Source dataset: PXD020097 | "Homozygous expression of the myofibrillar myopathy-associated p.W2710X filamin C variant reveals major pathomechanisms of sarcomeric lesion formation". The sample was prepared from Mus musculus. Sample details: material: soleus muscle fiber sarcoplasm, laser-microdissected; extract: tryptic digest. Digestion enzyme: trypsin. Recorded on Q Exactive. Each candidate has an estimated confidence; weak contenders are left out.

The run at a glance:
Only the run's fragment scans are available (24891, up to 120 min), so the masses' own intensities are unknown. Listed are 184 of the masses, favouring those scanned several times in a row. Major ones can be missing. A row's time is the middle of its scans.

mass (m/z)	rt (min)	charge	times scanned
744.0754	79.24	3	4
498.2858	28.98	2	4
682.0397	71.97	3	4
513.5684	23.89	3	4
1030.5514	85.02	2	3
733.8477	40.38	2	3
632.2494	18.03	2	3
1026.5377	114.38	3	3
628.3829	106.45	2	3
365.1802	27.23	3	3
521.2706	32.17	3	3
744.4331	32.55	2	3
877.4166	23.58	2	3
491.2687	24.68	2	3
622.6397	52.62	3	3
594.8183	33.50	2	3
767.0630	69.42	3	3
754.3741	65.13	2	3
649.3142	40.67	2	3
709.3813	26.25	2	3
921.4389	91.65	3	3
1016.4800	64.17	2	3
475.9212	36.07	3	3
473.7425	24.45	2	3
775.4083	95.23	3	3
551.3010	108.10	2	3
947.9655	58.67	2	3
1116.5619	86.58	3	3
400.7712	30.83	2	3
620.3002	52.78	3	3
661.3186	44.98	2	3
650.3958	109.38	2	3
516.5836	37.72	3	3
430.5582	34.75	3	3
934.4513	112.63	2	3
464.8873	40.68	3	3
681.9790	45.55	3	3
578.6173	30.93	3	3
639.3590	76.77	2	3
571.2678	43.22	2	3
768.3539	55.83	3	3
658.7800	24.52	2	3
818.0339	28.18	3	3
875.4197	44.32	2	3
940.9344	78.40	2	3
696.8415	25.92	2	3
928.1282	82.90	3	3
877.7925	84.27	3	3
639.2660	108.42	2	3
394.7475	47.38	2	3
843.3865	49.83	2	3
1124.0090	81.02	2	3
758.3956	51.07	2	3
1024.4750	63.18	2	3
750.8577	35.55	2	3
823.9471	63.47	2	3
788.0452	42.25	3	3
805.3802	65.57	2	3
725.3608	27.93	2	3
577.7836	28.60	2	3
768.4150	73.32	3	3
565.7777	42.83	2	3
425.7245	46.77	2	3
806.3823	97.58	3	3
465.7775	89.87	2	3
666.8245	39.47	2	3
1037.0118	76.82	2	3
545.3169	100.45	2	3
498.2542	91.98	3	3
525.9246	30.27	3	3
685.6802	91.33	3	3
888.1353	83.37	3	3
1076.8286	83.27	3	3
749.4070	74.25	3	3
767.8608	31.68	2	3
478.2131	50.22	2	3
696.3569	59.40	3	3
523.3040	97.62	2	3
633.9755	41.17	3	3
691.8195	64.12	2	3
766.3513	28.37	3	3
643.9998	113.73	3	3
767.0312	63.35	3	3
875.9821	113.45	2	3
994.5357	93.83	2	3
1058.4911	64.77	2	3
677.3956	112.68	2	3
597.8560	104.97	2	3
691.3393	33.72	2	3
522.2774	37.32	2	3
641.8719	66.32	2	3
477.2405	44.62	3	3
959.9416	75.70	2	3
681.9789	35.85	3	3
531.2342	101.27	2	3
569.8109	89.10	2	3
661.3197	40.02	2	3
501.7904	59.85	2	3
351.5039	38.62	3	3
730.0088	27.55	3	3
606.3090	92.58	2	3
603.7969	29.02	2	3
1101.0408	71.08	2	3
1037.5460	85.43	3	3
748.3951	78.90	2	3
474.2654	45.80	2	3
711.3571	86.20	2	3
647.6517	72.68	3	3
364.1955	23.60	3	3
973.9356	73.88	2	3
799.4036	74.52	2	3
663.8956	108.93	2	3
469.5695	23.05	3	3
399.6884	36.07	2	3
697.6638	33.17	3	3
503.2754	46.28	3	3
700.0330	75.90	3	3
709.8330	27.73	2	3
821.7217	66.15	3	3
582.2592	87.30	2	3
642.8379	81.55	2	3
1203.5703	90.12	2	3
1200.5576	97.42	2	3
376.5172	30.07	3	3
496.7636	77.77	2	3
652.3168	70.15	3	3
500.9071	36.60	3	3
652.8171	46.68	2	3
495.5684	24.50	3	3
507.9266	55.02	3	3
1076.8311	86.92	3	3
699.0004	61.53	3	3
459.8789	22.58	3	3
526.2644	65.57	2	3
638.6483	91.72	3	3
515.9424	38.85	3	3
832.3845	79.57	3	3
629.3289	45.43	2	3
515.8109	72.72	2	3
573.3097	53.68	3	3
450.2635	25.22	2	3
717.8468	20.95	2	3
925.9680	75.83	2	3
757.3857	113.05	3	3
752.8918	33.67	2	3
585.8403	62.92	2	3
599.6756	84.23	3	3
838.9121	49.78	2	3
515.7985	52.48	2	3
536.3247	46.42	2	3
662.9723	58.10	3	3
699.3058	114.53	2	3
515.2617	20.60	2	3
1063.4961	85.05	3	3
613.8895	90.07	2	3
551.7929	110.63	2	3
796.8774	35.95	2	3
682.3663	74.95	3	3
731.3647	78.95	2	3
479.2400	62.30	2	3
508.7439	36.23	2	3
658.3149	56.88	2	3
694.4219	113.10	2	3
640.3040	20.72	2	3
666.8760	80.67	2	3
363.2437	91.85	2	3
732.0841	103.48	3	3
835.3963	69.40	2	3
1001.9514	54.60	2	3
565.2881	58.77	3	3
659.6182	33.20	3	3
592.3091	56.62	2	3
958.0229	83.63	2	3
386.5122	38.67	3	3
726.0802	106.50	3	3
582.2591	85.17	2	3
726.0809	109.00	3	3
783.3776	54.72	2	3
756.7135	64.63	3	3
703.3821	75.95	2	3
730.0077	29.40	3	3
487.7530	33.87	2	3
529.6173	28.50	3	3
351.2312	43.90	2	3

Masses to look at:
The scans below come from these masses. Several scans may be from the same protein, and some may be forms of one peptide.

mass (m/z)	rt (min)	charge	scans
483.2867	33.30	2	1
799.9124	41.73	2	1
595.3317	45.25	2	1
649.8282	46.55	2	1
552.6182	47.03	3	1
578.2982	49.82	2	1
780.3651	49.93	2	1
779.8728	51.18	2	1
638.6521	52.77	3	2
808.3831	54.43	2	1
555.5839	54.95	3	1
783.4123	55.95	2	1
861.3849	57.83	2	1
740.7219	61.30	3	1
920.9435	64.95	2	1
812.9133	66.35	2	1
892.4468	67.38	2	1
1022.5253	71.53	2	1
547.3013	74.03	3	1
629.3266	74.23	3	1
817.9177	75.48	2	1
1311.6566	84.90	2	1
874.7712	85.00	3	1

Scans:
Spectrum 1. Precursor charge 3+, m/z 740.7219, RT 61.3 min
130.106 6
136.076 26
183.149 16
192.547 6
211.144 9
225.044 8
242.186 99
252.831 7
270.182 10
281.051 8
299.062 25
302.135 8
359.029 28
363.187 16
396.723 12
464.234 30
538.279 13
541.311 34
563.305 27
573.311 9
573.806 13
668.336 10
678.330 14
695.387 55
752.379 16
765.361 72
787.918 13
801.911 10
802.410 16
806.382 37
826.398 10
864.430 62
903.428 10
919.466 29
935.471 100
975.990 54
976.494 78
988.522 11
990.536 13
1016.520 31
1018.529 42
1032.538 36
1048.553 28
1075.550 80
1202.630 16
Top candidate: (cam)-VLDRPGPPEGPLAVSDVTSEK
Reliability: likely, 80%
Other candidates: something else (unlikely, 20%)
Source protein: Titin (Ttn, A2ASS6), if the peptide is right
Ions assigned:
935.47 → y9
242.19 → a2
1075.55 → b10
976.49 → y19^2+ M+1
765.36 → y7
864.43 → y8
695.39 → b6
975.99 → y19^2+
1018.53 → b9
1032.54 → y20^2+
541.31 → b4
464.23 → y4
1048.55 → y10
563.31 → y5
183.15 → int PL-CO
363.19 → y3
1202.63 → y12
678.33 → y6
538.28 → b10^2+
990.54 → a9
396.72 → b7^2+
270.18 → b2
211.14 → int PL
573.31 → y11^2+
302.14 → int VSD

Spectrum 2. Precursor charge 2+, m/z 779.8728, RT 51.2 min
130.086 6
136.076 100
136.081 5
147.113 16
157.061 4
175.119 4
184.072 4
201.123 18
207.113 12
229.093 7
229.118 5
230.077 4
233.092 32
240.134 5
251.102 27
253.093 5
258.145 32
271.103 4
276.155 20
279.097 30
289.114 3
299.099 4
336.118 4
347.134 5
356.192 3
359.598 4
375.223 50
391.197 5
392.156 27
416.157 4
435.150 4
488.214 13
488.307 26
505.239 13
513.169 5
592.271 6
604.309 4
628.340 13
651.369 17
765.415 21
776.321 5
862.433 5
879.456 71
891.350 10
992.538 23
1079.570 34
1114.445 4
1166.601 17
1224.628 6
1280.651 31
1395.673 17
Top candidate: YDGGSSINNYIVEK
Reliability: confident, 99%
Other candidates: nothing close
Source protein: Titin (Ttn, A2ASS6)
Ions assigned:
136.08 → immonium Y
879.46 → y7
375.22 → y3
1079.57 → y9
258.15 → y2-H2O
1280.65 → y12
279.10 → b2
251.10 → a2
392.16 → int NNY
488.31 → y4
992.54 → y8
765.42 → y6
276.16 → y2
201.12 → int SI
651.37 → y5
1166.60 → y10
1395.67 → y13
147.11 → y1
505.24 → int INNY
891.35 → b9-NH3
229.09 → int NN
130.09 → y1-NH3
391.20 → int NYI
776.32 → b8-H2O
862.43 → y7-NH3
229.12 → int VE
336.12 → b3
230.08 → int DGG
289.11 → int GGSS

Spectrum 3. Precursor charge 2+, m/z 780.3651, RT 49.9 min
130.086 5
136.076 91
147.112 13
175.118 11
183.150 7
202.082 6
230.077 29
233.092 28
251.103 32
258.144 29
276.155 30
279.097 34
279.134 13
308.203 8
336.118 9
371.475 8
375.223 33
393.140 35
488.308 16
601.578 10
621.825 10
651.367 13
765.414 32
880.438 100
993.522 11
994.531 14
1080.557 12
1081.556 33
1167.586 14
Against scan 2, the neutral mass is about 0.98 Da heavier. Recurring here: scan 2's b2, b3, y1, y2, y3, y4, y5 and y6. Moved by the same mass: that scan's y7 to 880.44, y8 to 993.52, y9 to 1080.56, y10 to 1167.59.
Top candidate: YDGGSSIN(deam)NYIVEK
Reliability: probable, 90%
Other candidates: YDGGSSINN(deam)YIVEK (unlikely, 10%)
The fragments leave the site open.
Source protein: Titin (Ttn, A2ASS6)
Ions assigned for the first candidate:
880.44 → y7
136.08 → immonium Y
393.14 → b4
279.10 → b2
375.22 → y3
251.10 → a2
765.41 → y6
276.16 → y2
230.08 → int N(deam)N
258.14 → y2-H2O
488.31 → y4
1167.59 → y10
994.53 → y8 M+1
147.11 → y1
651.37 → y5
1080.56 → y9
993.52 → y8
336.12 → b3
202.08 → int GGS
130.09 → y1-NH3

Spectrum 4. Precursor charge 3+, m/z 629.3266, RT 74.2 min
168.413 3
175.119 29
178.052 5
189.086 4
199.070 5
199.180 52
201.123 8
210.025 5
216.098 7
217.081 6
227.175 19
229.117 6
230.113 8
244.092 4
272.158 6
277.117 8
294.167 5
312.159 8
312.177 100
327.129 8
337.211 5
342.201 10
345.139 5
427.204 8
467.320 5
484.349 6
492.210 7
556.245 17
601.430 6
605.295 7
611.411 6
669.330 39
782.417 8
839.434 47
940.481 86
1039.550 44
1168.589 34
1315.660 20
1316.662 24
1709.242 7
Top candidate: IIDTQFEVTGLLEDHR
Reliability: confident, 99%
Other candidates: nothing close
Source protein: Titin (Ttn, A2ASS6)
Ions assigned:
312.18 → y2
940.48 → y8
199.18 → a2
839.43 → y7
1039.55 → y9
669.33 → y5
1168.59 → y10
175.12 → y1
1316.66 → y11 M+1
1315.66 → y11
227.18 → b2
556.25 → y4
342.20 → b3
327.13 → int DTQ-H2O
427.20 → y3
277.12 → int FE
782.42 → y6
201.12 → int VT
230.11 → int TQ
492.21 → int DTQF
272.16 → int TGL
229.12 → int ID
217.08 → int DT
199.07 → int DT-H2O
294.17 → y2-H2O
345.14 → int DTQ
189.09 → int DT-CO

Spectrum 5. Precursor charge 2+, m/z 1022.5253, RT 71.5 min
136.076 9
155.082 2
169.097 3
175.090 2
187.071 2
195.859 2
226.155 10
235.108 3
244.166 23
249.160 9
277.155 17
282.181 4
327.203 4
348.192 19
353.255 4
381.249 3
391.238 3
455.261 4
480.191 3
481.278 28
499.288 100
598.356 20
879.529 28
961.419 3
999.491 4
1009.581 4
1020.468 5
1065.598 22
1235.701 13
Top candidate: IYAMNSEGLGEPALVPGTPK
Reliability: probable, 90%
Other candidates: nothing close
Source protein: Titin (Ttn, A2ASS6)
Ions assigned:
499.29 → y5
879.53 → y9
481.28 → y5-H2O
244.17 → y2
1065.60 → y11
598.36 → y6
348.19 → b3
277.16 → b2
1235.70 → y13
226.16 → y2-H2O
136.08 → immonium Y
249.16 → a2
327.20 → y3-H2O
282.18 → int PAL
381.25 → int PALV
480.19 → int YAMN
169.10 → int PA
235.11 → int YA
155.08 → int PG
187.07 → int EG

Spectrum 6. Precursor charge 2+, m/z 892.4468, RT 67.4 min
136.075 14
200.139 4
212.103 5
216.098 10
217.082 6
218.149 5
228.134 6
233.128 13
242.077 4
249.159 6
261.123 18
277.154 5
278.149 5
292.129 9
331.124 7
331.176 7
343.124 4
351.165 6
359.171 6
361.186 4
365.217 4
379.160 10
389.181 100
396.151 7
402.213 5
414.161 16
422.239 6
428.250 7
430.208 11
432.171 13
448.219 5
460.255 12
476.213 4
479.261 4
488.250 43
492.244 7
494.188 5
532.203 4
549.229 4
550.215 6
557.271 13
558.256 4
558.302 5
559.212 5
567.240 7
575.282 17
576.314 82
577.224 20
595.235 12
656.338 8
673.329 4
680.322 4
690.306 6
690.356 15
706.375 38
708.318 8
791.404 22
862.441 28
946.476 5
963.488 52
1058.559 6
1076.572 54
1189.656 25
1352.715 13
Top candidate: TDSGAYILTATNPGGFAK
Reliability: confident, 99%
Other candidates: nothing close
Source protein: Titin (Ttn, A2ASS6)
Ions assigned:
576.31 → y6
1076.57 → y11
963.49 → y10
862.44 → y9
1189.66 → y12
791.40 → y8
577.22 → b6-H2O
414.16 → b5-H2O
690.36 → y7
136.08 → immonium Y
432.17 → b5
1352.72 → y13
595.24 → b6
430.21 → int PGGFA
379.16 → int SGAY
216.10 → int TN
292.13 → int GAY
708.32 → b7
331.12 → int DSGA
567.24 → a6
249.16 → int YI-CO
359.17 → int PGGF
422.24 → y4
217.08 → b2
690.31 → b7-H2O
1058.56 → y11-H2O
277.15 → int YI
212.10 → int NP
218.15 → y2
479.26 → y5
343.12 → b4-H2O
365.22 → y3
680.32 → a7
200.14 → y2-H2O
673.33 → y7-NH3

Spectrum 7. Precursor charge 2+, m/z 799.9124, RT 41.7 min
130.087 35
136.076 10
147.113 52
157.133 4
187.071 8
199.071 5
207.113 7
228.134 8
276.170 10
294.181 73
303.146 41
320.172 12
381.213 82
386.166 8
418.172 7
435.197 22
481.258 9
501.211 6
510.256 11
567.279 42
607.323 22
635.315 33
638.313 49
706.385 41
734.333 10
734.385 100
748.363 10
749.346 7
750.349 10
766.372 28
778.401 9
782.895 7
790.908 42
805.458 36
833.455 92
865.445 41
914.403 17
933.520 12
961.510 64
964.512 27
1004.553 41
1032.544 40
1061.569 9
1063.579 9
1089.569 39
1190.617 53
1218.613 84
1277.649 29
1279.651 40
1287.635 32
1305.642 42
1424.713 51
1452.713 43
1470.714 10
Top candidate: YRDTVVVQAGESFK
Reliability: confident, 99%
Other candidates: nothing close
Source protein: Titin (Ttn, A2ASS6)
Ions assigned:
734.39 → b6
833.46 → b7
1218.61 → b11
381.21 → y3
294.18 → y2
961.51 → b8
1190.62 → a11
147.11 → y1
1424.71 → a13
638.31 → y6
1452.71 → b13
790.91 → precursor-H2O^2+
567.28 → y5
1305.64 → b12
303.15 → b2-NH3
1004.55 → a9
865.45 → y8
706.39 → a6
1279.65 → y12
1032.54 → b9
1089.57 → b10
805.46 → a7
130.09 → y1-NH3
635.32 → b5
1287.64 → b12-H2O
1277.65 → a12
766.37 → y7
964.51 → y9
435.20 → b3
607.32 → a5
320.17 → b2
933.52 → a8
510.26 → y4
136.08 → immonium Y
748.36 → y7-H2O
276.17 → y2-H2O
481.26 → b8^2+
1063.58 → y10
1061.57 → a10
386.17 → int QAGE
187.07 → int GE
228.13 → int VQ
418.17 → b3-NH3
749.35 → y7-NH3

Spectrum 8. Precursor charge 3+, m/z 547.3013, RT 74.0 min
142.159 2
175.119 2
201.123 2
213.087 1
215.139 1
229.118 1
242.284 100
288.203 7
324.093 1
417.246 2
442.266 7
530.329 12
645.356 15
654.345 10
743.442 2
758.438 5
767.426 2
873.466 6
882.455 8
Top candidate: KLEAPDIDLDLELR
Reliability: confident, 99%
Other candidates: nothing close
Source protein: Titin (Ttn, A2ASS6)
Ions assigned:
645.36 → y5
530.33 → y4
654.35 → b6
882.46 → b8
288.20 → y2
442.27 → b4
873.47 → y7
758.44 → y6
175.12 → y1
767.43 → b7
201.12 → int DI-CO
417.25 → y3
229.12 → int DI
213.09 → int PD

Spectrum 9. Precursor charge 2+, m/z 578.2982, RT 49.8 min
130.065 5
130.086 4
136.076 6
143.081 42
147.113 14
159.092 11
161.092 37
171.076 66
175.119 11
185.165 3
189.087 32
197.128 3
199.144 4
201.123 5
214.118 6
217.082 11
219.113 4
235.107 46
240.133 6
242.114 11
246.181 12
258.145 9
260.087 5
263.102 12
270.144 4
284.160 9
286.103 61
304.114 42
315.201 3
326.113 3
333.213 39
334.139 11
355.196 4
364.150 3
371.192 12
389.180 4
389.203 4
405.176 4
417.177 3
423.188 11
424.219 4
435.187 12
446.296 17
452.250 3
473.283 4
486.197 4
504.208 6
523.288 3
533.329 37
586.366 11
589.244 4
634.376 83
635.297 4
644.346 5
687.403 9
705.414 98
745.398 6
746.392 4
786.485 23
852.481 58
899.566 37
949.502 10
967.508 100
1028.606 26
Top candidate: STDFATSLSVK
Reliability: confident, 99%
Other candidates: nothing close
Source protein: Titin (Ttn, A2ASS6)
Ions assigned:
967.51 → y9
705.41 → y7
634.38 → y6
171.08 → b2-H2O
286.10 → b3-H2O
852.48 → y8
235.11 → int DF-CO
304.11 → b3
333.21 → y3
533.33 → y5
161.09 → a2
189.09 → b2
446.30 → y4
147.11 → y1
246.18 → y2
263.10 → int DF
435.19 → int TDFA
217.08 → int TD
334.14 → int DFA
949.50 → y9-H2O
687.40 → y7-H2O
504.21 → b5-H2O
201.12 → int SL
130.09 → y1-NH3
389.20 → int TSLS
219.11 → int FA
364.15 → int TDF
315.20 → y3-H2O

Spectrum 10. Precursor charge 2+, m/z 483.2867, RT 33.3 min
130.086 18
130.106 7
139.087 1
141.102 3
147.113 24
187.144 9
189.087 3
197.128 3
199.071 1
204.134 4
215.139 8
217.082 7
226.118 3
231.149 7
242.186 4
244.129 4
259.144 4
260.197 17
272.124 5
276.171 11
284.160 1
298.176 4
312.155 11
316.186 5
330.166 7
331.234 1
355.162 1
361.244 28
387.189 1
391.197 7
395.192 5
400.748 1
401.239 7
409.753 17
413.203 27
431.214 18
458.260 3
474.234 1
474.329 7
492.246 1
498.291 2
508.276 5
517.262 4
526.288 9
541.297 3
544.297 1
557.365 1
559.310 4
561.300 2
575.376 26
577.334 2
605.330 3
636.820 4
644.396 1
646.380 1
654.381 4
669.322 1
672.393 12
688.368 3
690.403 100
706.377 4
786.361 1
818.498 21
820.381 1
Top candidate: FKDTITLK
Reliability: confident, 99%
Other candidates: nothing close
Source protein: Titin (Ttn, A2ASS6)
Ions assigned:
690.40 → y6
361.24 → y3
575.38 → y5
147.11 → y1
818.50 → y7
431.21 → int DTIT
130.09 → y1-NH3
409.75 → y7^2+
260.20 → y2
672.39 → y6-H2O
276.17 → b2
312.16 → int DTI-H2O
187.14 → int TI-CO
215.14 → int TI
401.24 → y7-NH3^2+
217.08 → int DT
474.33 → y4
391.20 → b3
330.17 → int DTI
316.19 → int TIT
298.18 → int TIT-H2O
259.14 → b2-NH3
242.19 → y2-H2O
706.38 → b6
244.13 → int KD
688.37 → b6-H2O
605.33 → b5
197.13 → int TI-H2O
458.26 → int KDTI
189.09 → int DT-CO
577.33 → a5
400.75 → y7-H2O^2+
492.25 → b4
557.37 → y5-H2O
474.23 → b4-H2O
199.07 → int DT-H2O

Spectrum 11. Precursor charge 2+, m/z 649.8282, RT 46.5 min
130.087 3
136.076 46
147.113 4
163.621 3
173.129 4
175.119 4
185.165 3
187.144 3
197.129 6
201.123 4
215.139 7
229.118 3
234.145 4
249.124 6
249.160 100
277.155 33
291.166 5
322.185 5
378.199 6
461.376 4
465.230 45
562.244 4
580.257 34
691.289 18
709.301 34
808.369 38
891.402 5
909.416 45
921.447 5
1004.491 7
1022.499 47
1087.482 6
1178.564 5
Top candidate: YILTVEN(deam)SSGSK
Reliability: confident, 99%
Other candidates: nothing close
Source protein: Titin (Ttn, A2ASS6)
Ions assigned:
249.16 → a2
1022.50 → y10
136.08 → immonium Y
465.23 → y5
909.42 → y9
808.37 → y8
580.26 → y6
709.30 → y7
277.16 → b2
691.29 → y7-H2O
215.14 → int LT
1004.49 → y10-H2O
378.20 → y4
197.13 → int LT-H2O
891.40 → y9-H2O
921.45 → b8
291.17 → y3
173.13 → int TV-CO
562.24 → y6-H2O
234.15 → y2
147.11 → y1
201.12 → int TV
229.12 → int VE
187.14 → int LT-CO
130.09 → y1-NH3

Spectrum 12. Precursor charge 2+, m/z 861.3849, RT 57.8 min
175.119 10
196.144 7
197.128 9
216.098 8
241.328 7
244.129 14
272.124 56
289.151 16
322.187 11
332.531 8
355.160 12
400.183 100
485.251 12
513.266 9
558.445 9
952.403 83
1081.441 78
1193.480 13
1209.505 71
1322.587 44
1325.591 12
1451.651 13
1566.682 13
Top candidate: (cam)-VDQLQEGC(cam)SYYFR
Reliability: likely, 70%
Other candidates: something else (unlikely, 30%)
Source protein: Titin (Ttn, A2ASS6), if the peptide is right
Ions assigned:
400.18 → b3
952.40 → y7
1081.44 → y8
1209.51 → y9
272.12 → b2
1322.59 → y10
244.13 → a2
485.25 → y3
322.19 → y2
175.12 → y1
513.27 → b4

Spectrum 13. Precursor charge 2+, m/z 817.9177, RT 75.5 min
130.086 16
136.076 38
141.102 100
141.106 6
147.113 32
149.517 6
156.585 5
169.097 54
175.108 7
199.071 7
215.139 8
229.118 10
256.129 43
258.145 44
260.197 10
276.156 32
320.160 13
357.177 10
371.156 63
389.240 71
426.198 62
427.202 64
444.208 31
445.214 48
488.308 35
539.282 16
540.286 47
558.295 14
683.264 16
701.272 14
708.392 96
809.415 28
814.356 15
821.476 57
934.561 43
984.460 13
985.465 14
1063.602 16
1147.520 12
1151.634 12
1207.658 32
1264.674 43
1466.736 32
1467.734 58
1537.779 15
Top candidate: PASDGGSEILGYVLEK
Reliability: confident, 99%
Other candidates: nothing close
Source protein: Titin (Ttn, A2ASS6)
Ions assigned:
141.10 → a2
708.39 → y6
389.24 → y3
371.16 → b4
1467.73 → y14 M+1
821.48 → y7
169.10 → b2
258.15 → y2-H2O
256.13 → b3
934.56 → y8
1264.67 → y12
136.08 → immonium Y
488.31 → y4
1466.74 → y14
276.16 → y2
147.11 → y1
1207.66 → y11
130.09 → y1-NH3
683.26 → b8-H2O
1063.60 → y9
814.36 → b9
1537.78 → y15
985.47 → b11 M+1
701.27 → b8
984.46 → b11
320.16 → int GYV
1147.52 → b12

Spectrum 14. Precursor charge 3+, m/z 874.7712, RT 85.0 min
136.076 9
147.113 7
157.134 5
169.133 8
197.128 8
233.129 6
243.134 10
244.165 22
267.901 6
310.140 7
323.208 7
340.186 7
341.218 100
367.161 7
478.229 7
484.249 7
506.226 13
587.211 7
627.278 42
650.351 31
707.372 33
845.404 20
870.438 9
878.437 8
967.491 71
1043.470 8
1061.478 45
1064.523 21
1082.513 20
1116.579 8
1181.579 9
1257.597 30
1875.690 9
Top candidate: YGVGEPLESEPVLAVDPYGPPDPPK
Reliability: confident, 99%
Other candidates: nothing close
Source protein: Titin (Ttn, A2ASS6)
Ions assigned:
341.22 → y3
967.49 → y9
1061.48 → b10
627.28 → int PYGPPD
707.37 → y7
650.35 → y6
1257.60 → b12
244.17 → y2
1082.51 → y10
845.40 → b8
506.23 → b5
243.13 → int LE
1181.58 → y11
870.44 → y8
136.08 → immonium Y
169.13 → int PV-CO
197.13 → int PV
1043.47 → b10-H2O
310.14 → int PPD
340.19 → int EPL
484.25 → y9^2+
367.16 → int GPPD
147.11 → y1
323.21 → y3-H2O
478.23 → a5

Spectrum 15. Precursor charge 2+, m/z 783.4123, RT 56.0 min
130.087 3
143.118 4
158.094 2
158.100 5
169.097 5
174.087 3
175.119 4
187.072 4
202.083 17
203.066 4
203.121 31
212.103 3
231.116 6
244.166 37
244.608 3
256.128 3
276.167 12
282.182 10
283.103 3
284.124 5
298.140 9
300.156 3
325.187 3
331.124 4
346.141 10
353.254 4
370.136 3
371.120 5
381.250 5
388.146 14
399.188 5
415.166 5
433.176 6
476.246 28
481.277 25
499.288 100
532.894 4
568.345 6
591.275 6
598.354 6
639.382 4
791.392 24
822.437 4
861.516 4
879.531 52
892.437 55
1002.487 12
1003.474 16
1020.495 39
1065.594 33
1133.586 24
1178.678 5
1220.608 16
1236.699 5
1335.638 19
Compared with scan 5, the neutral mass is about 478.23 Da lighter. Recurring here: scan 5's y2, y5, y6, y9 and y11.
Top candidate: NSEGLGEPALVPGTPK
Reliability: confident, 99%
Other candidates: nothing close
Source protein: Titin (Ttn, A2ASS6)
Ions assigned:
499.29 → y5
879.53 → y9
244.17 → y2
1065.59 → y11
481.28 → y5-H2O
202.08 → b2
388.15 → b4
282.18 → int PAL
298.14 → int EPA
598.35 → y6
284.12 → int GEP
169.10 → int PA
381.25 → int PALV
371.12 → b4-NH3
1178.68 → y12
861.52 → y9-H2O
187.07 → int EG
331.12 → b3
256.13 → int PGT
370.14 → b4-H2O
300.16 → int EGL
174.09 → a2
130.09 → y1-NH3

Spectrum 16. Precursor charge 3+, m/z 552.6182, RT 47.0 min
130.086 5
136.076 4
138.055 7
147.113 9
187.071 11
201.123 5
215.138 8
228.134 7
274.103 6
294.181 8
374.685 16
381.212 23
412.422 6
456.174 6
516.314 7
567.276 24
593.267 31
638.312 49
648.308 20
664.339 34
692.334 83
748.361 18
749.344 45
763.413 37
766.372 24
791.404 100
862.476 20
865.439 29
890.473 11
Relative to scan 7, the neutral mass is about 57.02 Da heavier. The peaks in common include scan 7's y1, y2, y3, y5, y6, y7 and y8. Shifted by that mass: scan 7's b5 to 692.33, b6 to 791.40, b7 to 890.47.
Top candidate: (cam)-YRDTVVVQAGESFK
Reliability: likely, 65%
Other candidates: something else (unlikely, 35%)
Source protein: Titin (Ttn, A2ASS6), if the peptide is right
Ions assigned:
791.40 → b6
692.33 → b5
638.31 → y6
749.34 → y7-NH3
763.41 → a6
664.34 → a5
593.27 → b4
865.44 → y8
766.37 → y7
567.28 → y5
381.21 → y3
862.48 → a7
748.36 → y7-H2O
374.69 → y7-H2O^2+
890.47 → b7
187.07 → int GE
147.11 → y1
294.18 → y2
228.13 → int VQ
274.10 → int GES
201.12 → int TV
130.09 → y1-NH3
136.08 → immonium Y

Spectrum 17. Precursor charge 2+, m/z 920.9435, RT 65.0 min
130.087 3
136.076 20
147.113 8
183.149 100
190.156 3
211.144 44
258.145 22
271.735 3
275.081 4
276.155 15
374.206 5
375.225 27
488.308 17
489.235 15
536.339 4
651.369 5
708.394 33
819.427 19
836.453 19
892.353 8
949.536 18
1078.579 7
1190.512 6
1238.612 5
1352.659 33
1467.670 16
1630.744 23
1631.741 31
Top candidate: PIYDGGC(cam)EIQGYIVEK
Reliability: confident, 99%
Other candidates: nothing close
Source protein: Titin (Ttn, A2ASS6)
Ions assigned:
183.15 → a2
211.14 → b2
1352.66 → y12
708.39 → y6
1631.74 → y14 M+1
375.23 → y3
1630.74 → y14
258.15 → y2-H2O
136.08 → immonium Y
819.43 → y7-NH3
836.45 → y7
949.54 → y8
488.31 → y4
1467.67 → y13
276.16 → y2
489.24 → b4
147.11 → y1
892.35 → b8
1078.58 → y9
1190.51 → b11
1238.61 → y10
374.21 → b3
651.37 → y5
275.08 → int GGC(cam)
130.09 → y1-NH3

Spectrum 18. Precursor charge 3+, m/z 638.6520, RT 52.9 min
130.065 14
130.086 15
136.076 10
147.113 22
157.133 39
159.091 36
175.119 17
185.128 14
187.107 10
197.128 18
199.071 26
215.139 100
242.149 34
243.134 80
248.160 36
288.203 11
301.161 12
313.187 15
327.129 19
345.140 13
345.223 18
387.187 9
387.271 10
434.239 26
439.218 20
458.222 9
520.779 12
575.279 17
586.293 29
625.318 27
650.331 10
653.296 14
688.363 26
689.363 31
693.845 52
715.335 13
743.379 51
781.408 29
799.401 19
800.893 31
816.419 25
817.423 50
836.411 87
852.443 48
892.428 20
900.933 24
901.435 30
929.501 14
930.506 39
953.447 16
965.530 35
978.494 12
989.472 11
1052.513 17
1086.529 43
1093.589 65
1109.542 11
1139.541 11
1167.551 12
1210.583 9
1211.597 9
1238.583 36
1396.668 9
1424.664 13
Top candidate: LEADVSGRPPPTMEWTK
Reliability: confident, 99%
Other candidates: nothing close
Source protein: Titin (Ttn, A2ASS6)
Ions assigned:
215.14 → a2
836.41 → y15^2+
243.13 → b2
693.85 → y12^2+
743.38 → y13^2+
1086.53 → y9
159.09 → immonium W
248.16 → y2
800.89 → y14^2+
901.44 → y16^2+ M+1
434.24 → y3
900.93 → y16^2+
147.11 → y1
892.43 → y7
130.09 → y1-NH3
653.30 → int PPPTME
301.16 → int SGR
989.47 → y8
650.33 → y11^2+

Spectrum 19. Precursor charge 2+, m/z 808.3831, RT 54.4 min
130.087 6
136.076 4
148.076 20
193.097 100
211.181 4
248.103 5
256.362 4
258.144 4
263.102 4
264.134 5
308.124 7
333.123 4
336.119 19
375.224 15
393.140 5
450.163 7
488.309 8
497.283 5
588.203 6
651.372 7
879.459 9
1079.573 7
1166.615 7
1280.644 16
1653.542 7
Relative to scan 2, the neutral mass is about 57.02 Da heavier. Shared peaks include scan 2's y3, y4, y5, y7, y9, y10 and y12. Moved by the same mass: that scan's b2 to 336.12, b3 to 393.14.
Top candidate: (cam)-YDGGSSINNYIVEK
Reliability: likely, 70%
Other candidates: something else (unlikely, 30%)
Source protein: Titin (Ttn, A2ASS6), if the peptide is right
Ions assigned:
193.10 → a1
336.12 → b2
1280.64 → y12
375.22 → y3
879.46 → y7
488.31 → y4
450.16 → b4
1079.57 → y9
308.12 → a2
651.37 → y5
1166.62 → y10
130.09 → y1-NH3
393.14 → b3
136.08 → immonium Y
258.14 → y2-H2O

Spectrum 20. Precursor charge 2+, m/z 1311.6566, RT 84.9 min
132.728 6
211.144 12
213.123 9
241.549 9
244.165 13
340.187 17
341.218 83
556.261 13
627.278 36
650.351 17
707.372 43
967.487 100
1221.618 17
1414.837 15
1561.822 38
Same neutral mass as scan 14, in a different charge state and at about the same time. The peaks in common include that scan's y2, y3, y6, y7 and y9.
Top candidate: YGVGEPLESEPVLAVDPYGPPDPPK
Reliability: probable, 90%
Other candidates: nothing close
Source protein: Titin (Ttn, A2ASS6)
Ions assigned:
967.49 → y9
341.22 → y3
707.37 → y7
1561.82 → y15
627.28 → int PYGPPD
650.35 → y6
340.19 → int EPL
244.17 → y2
556.26 → int PLESE
211.14 → int PL

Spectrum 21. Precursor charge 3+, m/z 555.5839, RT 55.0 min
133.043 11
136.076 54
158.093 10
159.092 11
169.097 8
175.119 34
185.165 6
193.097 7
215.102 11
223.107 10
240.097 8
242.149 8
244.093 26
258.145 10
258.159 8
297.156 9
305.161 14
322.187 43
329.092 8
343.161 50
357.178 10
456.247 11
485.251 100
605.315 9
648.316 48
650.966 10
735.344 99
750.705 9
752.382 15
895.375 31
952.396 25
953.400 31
Top candidate: VDQLQEGC(cam)SYYFR
Reliability: confident, 99%
Other candidates: nothing close
Source protein: Titin (Ttn, A2ASS6)
Ions assigned:
485.25 → y3
735.34 → y5
136.08 → immonium Y
343.16 → b3
648.32 → y4
322.19 → y2
175.12 → y1
895.38 → y6
244.09 → int DQ
952.40 → y7
305.16 → y2-NH3
133.04 → immonium C(cam)
456.25 → b4
215.10 → b2
158.09 → y1-NH3
357.18 → int DQL
242.15 → int QL

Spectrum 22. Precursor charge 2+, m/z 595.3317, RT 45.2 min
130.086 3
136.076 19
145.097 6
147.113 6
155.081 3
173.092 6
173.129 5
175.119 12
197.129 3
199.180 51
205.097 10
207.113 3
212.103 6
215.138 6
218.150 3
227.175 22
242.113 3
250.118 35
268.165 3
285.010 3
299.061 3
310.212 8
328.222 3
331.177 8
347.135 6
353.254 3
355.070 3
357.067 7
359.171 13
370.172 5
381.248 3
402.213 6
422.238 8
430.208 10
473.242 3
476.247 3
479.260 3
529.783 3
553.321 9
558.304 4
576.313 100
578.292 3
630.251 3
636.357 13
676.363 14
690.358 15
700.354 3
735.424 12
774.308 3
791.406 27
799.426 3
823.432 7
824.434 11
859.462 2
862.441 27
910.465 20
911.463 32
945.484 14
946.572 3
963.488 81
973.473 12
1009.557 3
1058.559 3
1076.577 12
Compared with scan 6, the neutral mass is about 594.23 Da lighter. Shared peaks include scan 6's y4, y5, y6, y7, y8, y9, y10 and y11.
Top candidate: ILTATNPGGFAK
Reliability: confident, 99%
Other candidates: nothing close
Source protein: Titin (Ttn, A2ASS6)
Ions assigned:
576.31 → y6
963.49 → y10
199.18 → a2
791.41 → y8
862.44 → y9
227.18 → b2
690.36 → y7
945.48 → y10-H2O
359.17 → int PGGF
1076.58 → y11
205.10 → int GF
430.21 → int PGGFA
310.21 → b3-H2O
422.24 → y4
145.10 → int TA-CO
173.09 → int TA
147.11 → y1
212.10 → int NP
215.14 → int LT
370.17 → int TNPG
473.24 → y10-H2O^2+
328.22 → b3
130.09 → y1-NH3
479.26 → y5
218.15 → y2
529.78 → y11-H2O^2+
381.25 → b4-H2O
155.08 → int PG
197.13 → int LT-H2O
1058.56 → y11-H2O

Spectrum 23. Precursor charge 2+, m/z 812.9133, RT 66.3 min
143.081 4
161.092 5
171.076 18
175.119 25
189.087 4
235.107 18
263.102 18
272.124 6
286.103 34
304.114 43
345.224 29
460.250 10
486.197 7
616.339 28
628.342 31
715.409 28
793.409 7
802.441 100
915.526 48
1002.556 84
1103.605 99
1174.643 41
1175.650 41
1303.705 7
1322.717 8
Compared with scan 9, this peptide measures about 469.23 Da heavier. Recurring here: scan 9's b2 and b3. Shifted by that mass: scan 9's y1 to 616.34 (y5 here), y2 to 715.41 (y6 here), y3 to 802.44 (y7 here), y4 to 915.53 (y8 here), y5 to 1002.56 (y9 here).
Top candidate: STDFATSLSVK(fo)DAVR
Reliability: probable, 90%
Other candidates: nothing close
Source protein: Titin (Ttn, A2ASS6)
Ions assigned:
802.44 → y7
1103.61 → y10
1002.56 → y9
915.53 → y8
304.11 → b3
1175.65 → y11 M+1
1174.64 → y11
286.10 → b3-H2O
345.22 → y3
715.41 → y6
616.34 → y5
175.12 → y1
171.08 → b2-H2O
263.10 → int DF
235.11 → int DF-CO
460.25 → y4
1303.71 → y12-H2O
272.12 → int K(fo)D
161.09 → a2
189.09 → b2

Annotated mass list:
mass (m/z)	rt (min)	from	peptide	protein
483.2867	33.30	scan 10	FKDTITLK	Ttn
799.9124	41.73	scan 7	YRDTVVVQAGESFK	Ttn
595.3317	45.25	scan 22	ILTATNPGGFAK	Ttn
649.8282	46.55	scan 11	YILTVEN(deam)SSGSK	Ttn
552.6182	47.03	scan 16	(cam)-YRDTVVVQAGESFK (uncertain)	Ttn, if the peptide is right
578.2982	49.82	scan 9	STDFATSLSVK	Ttn
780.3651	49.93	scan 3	YDGGSSIN(deam)NYIVEK (site uncertain)	Ttn
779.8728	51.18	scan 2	YDGGSSINNYIVEK	Ttn
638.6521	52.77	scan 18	LEADVSGRPPPTMEWTK	Ttn
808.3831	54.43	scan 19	(cam)-YDGGSSINNYIVEK (uncertain)	Ttn, if the peptide is right
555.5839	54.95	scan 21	VDQLQEGC(cam)SYYFR	Ttn
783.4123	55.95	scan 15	NSEGLGEPALVPGTPK	Ttn
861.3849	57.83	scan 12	(cam)-VDQLQEGC(cam)SYYFR (uncertain)	Ttn, if the peptide is right
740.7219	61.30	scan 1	(cam)-VLDRPGPPEGPLAVSDVTSEK (uncertain)	Ttn, if the peptide is right
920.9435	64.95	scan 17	PIYDGGC(cam)EIQGYIVEK	Ttn
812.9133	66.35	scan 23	STDFATSLSVK(fo)DAVR	Ttn
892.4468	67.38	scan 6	TDSGAYILTATNPGGFAK	Ttn
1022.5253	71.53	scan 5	IYAMNSEGLGEPALVPGTPK	Ttn
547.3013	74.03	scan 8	KLEAPDIDLDLELR	Ttn
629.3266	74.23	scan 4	IIDTQFEVTGLLEDHR	Ttn
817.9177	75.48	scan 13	PASDGGSEILGYVLEK	Ttn
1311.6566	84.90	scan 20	YGVGEPLESEPVLAVDPYGPPDPPK	Ttn
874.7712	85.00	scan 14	YGVGEPLESEPVLAVDPYGPPDPPK	Ttn

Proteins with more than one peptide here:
- Scans 2, 3, 4, 5, 6, 7, 8, 9, 10, 11, 13, 14, 15, 17, 18, 20, 21, 22 and 23: 17 peptides of Titin (Ttn, A2ASS6). These scans cover residues 23256-23263, 23270-23286, 23316-23333, 23424-23448, 23620-23639, 23718-23729, 23801-23813, 24056-24069, 24282-24297, 24338-24351, 24383-24397, 24549-24564, 24650-24665 and 24725-24738 of its 35213 residues. Scans 1, 12, 16 and 19 may belong here too.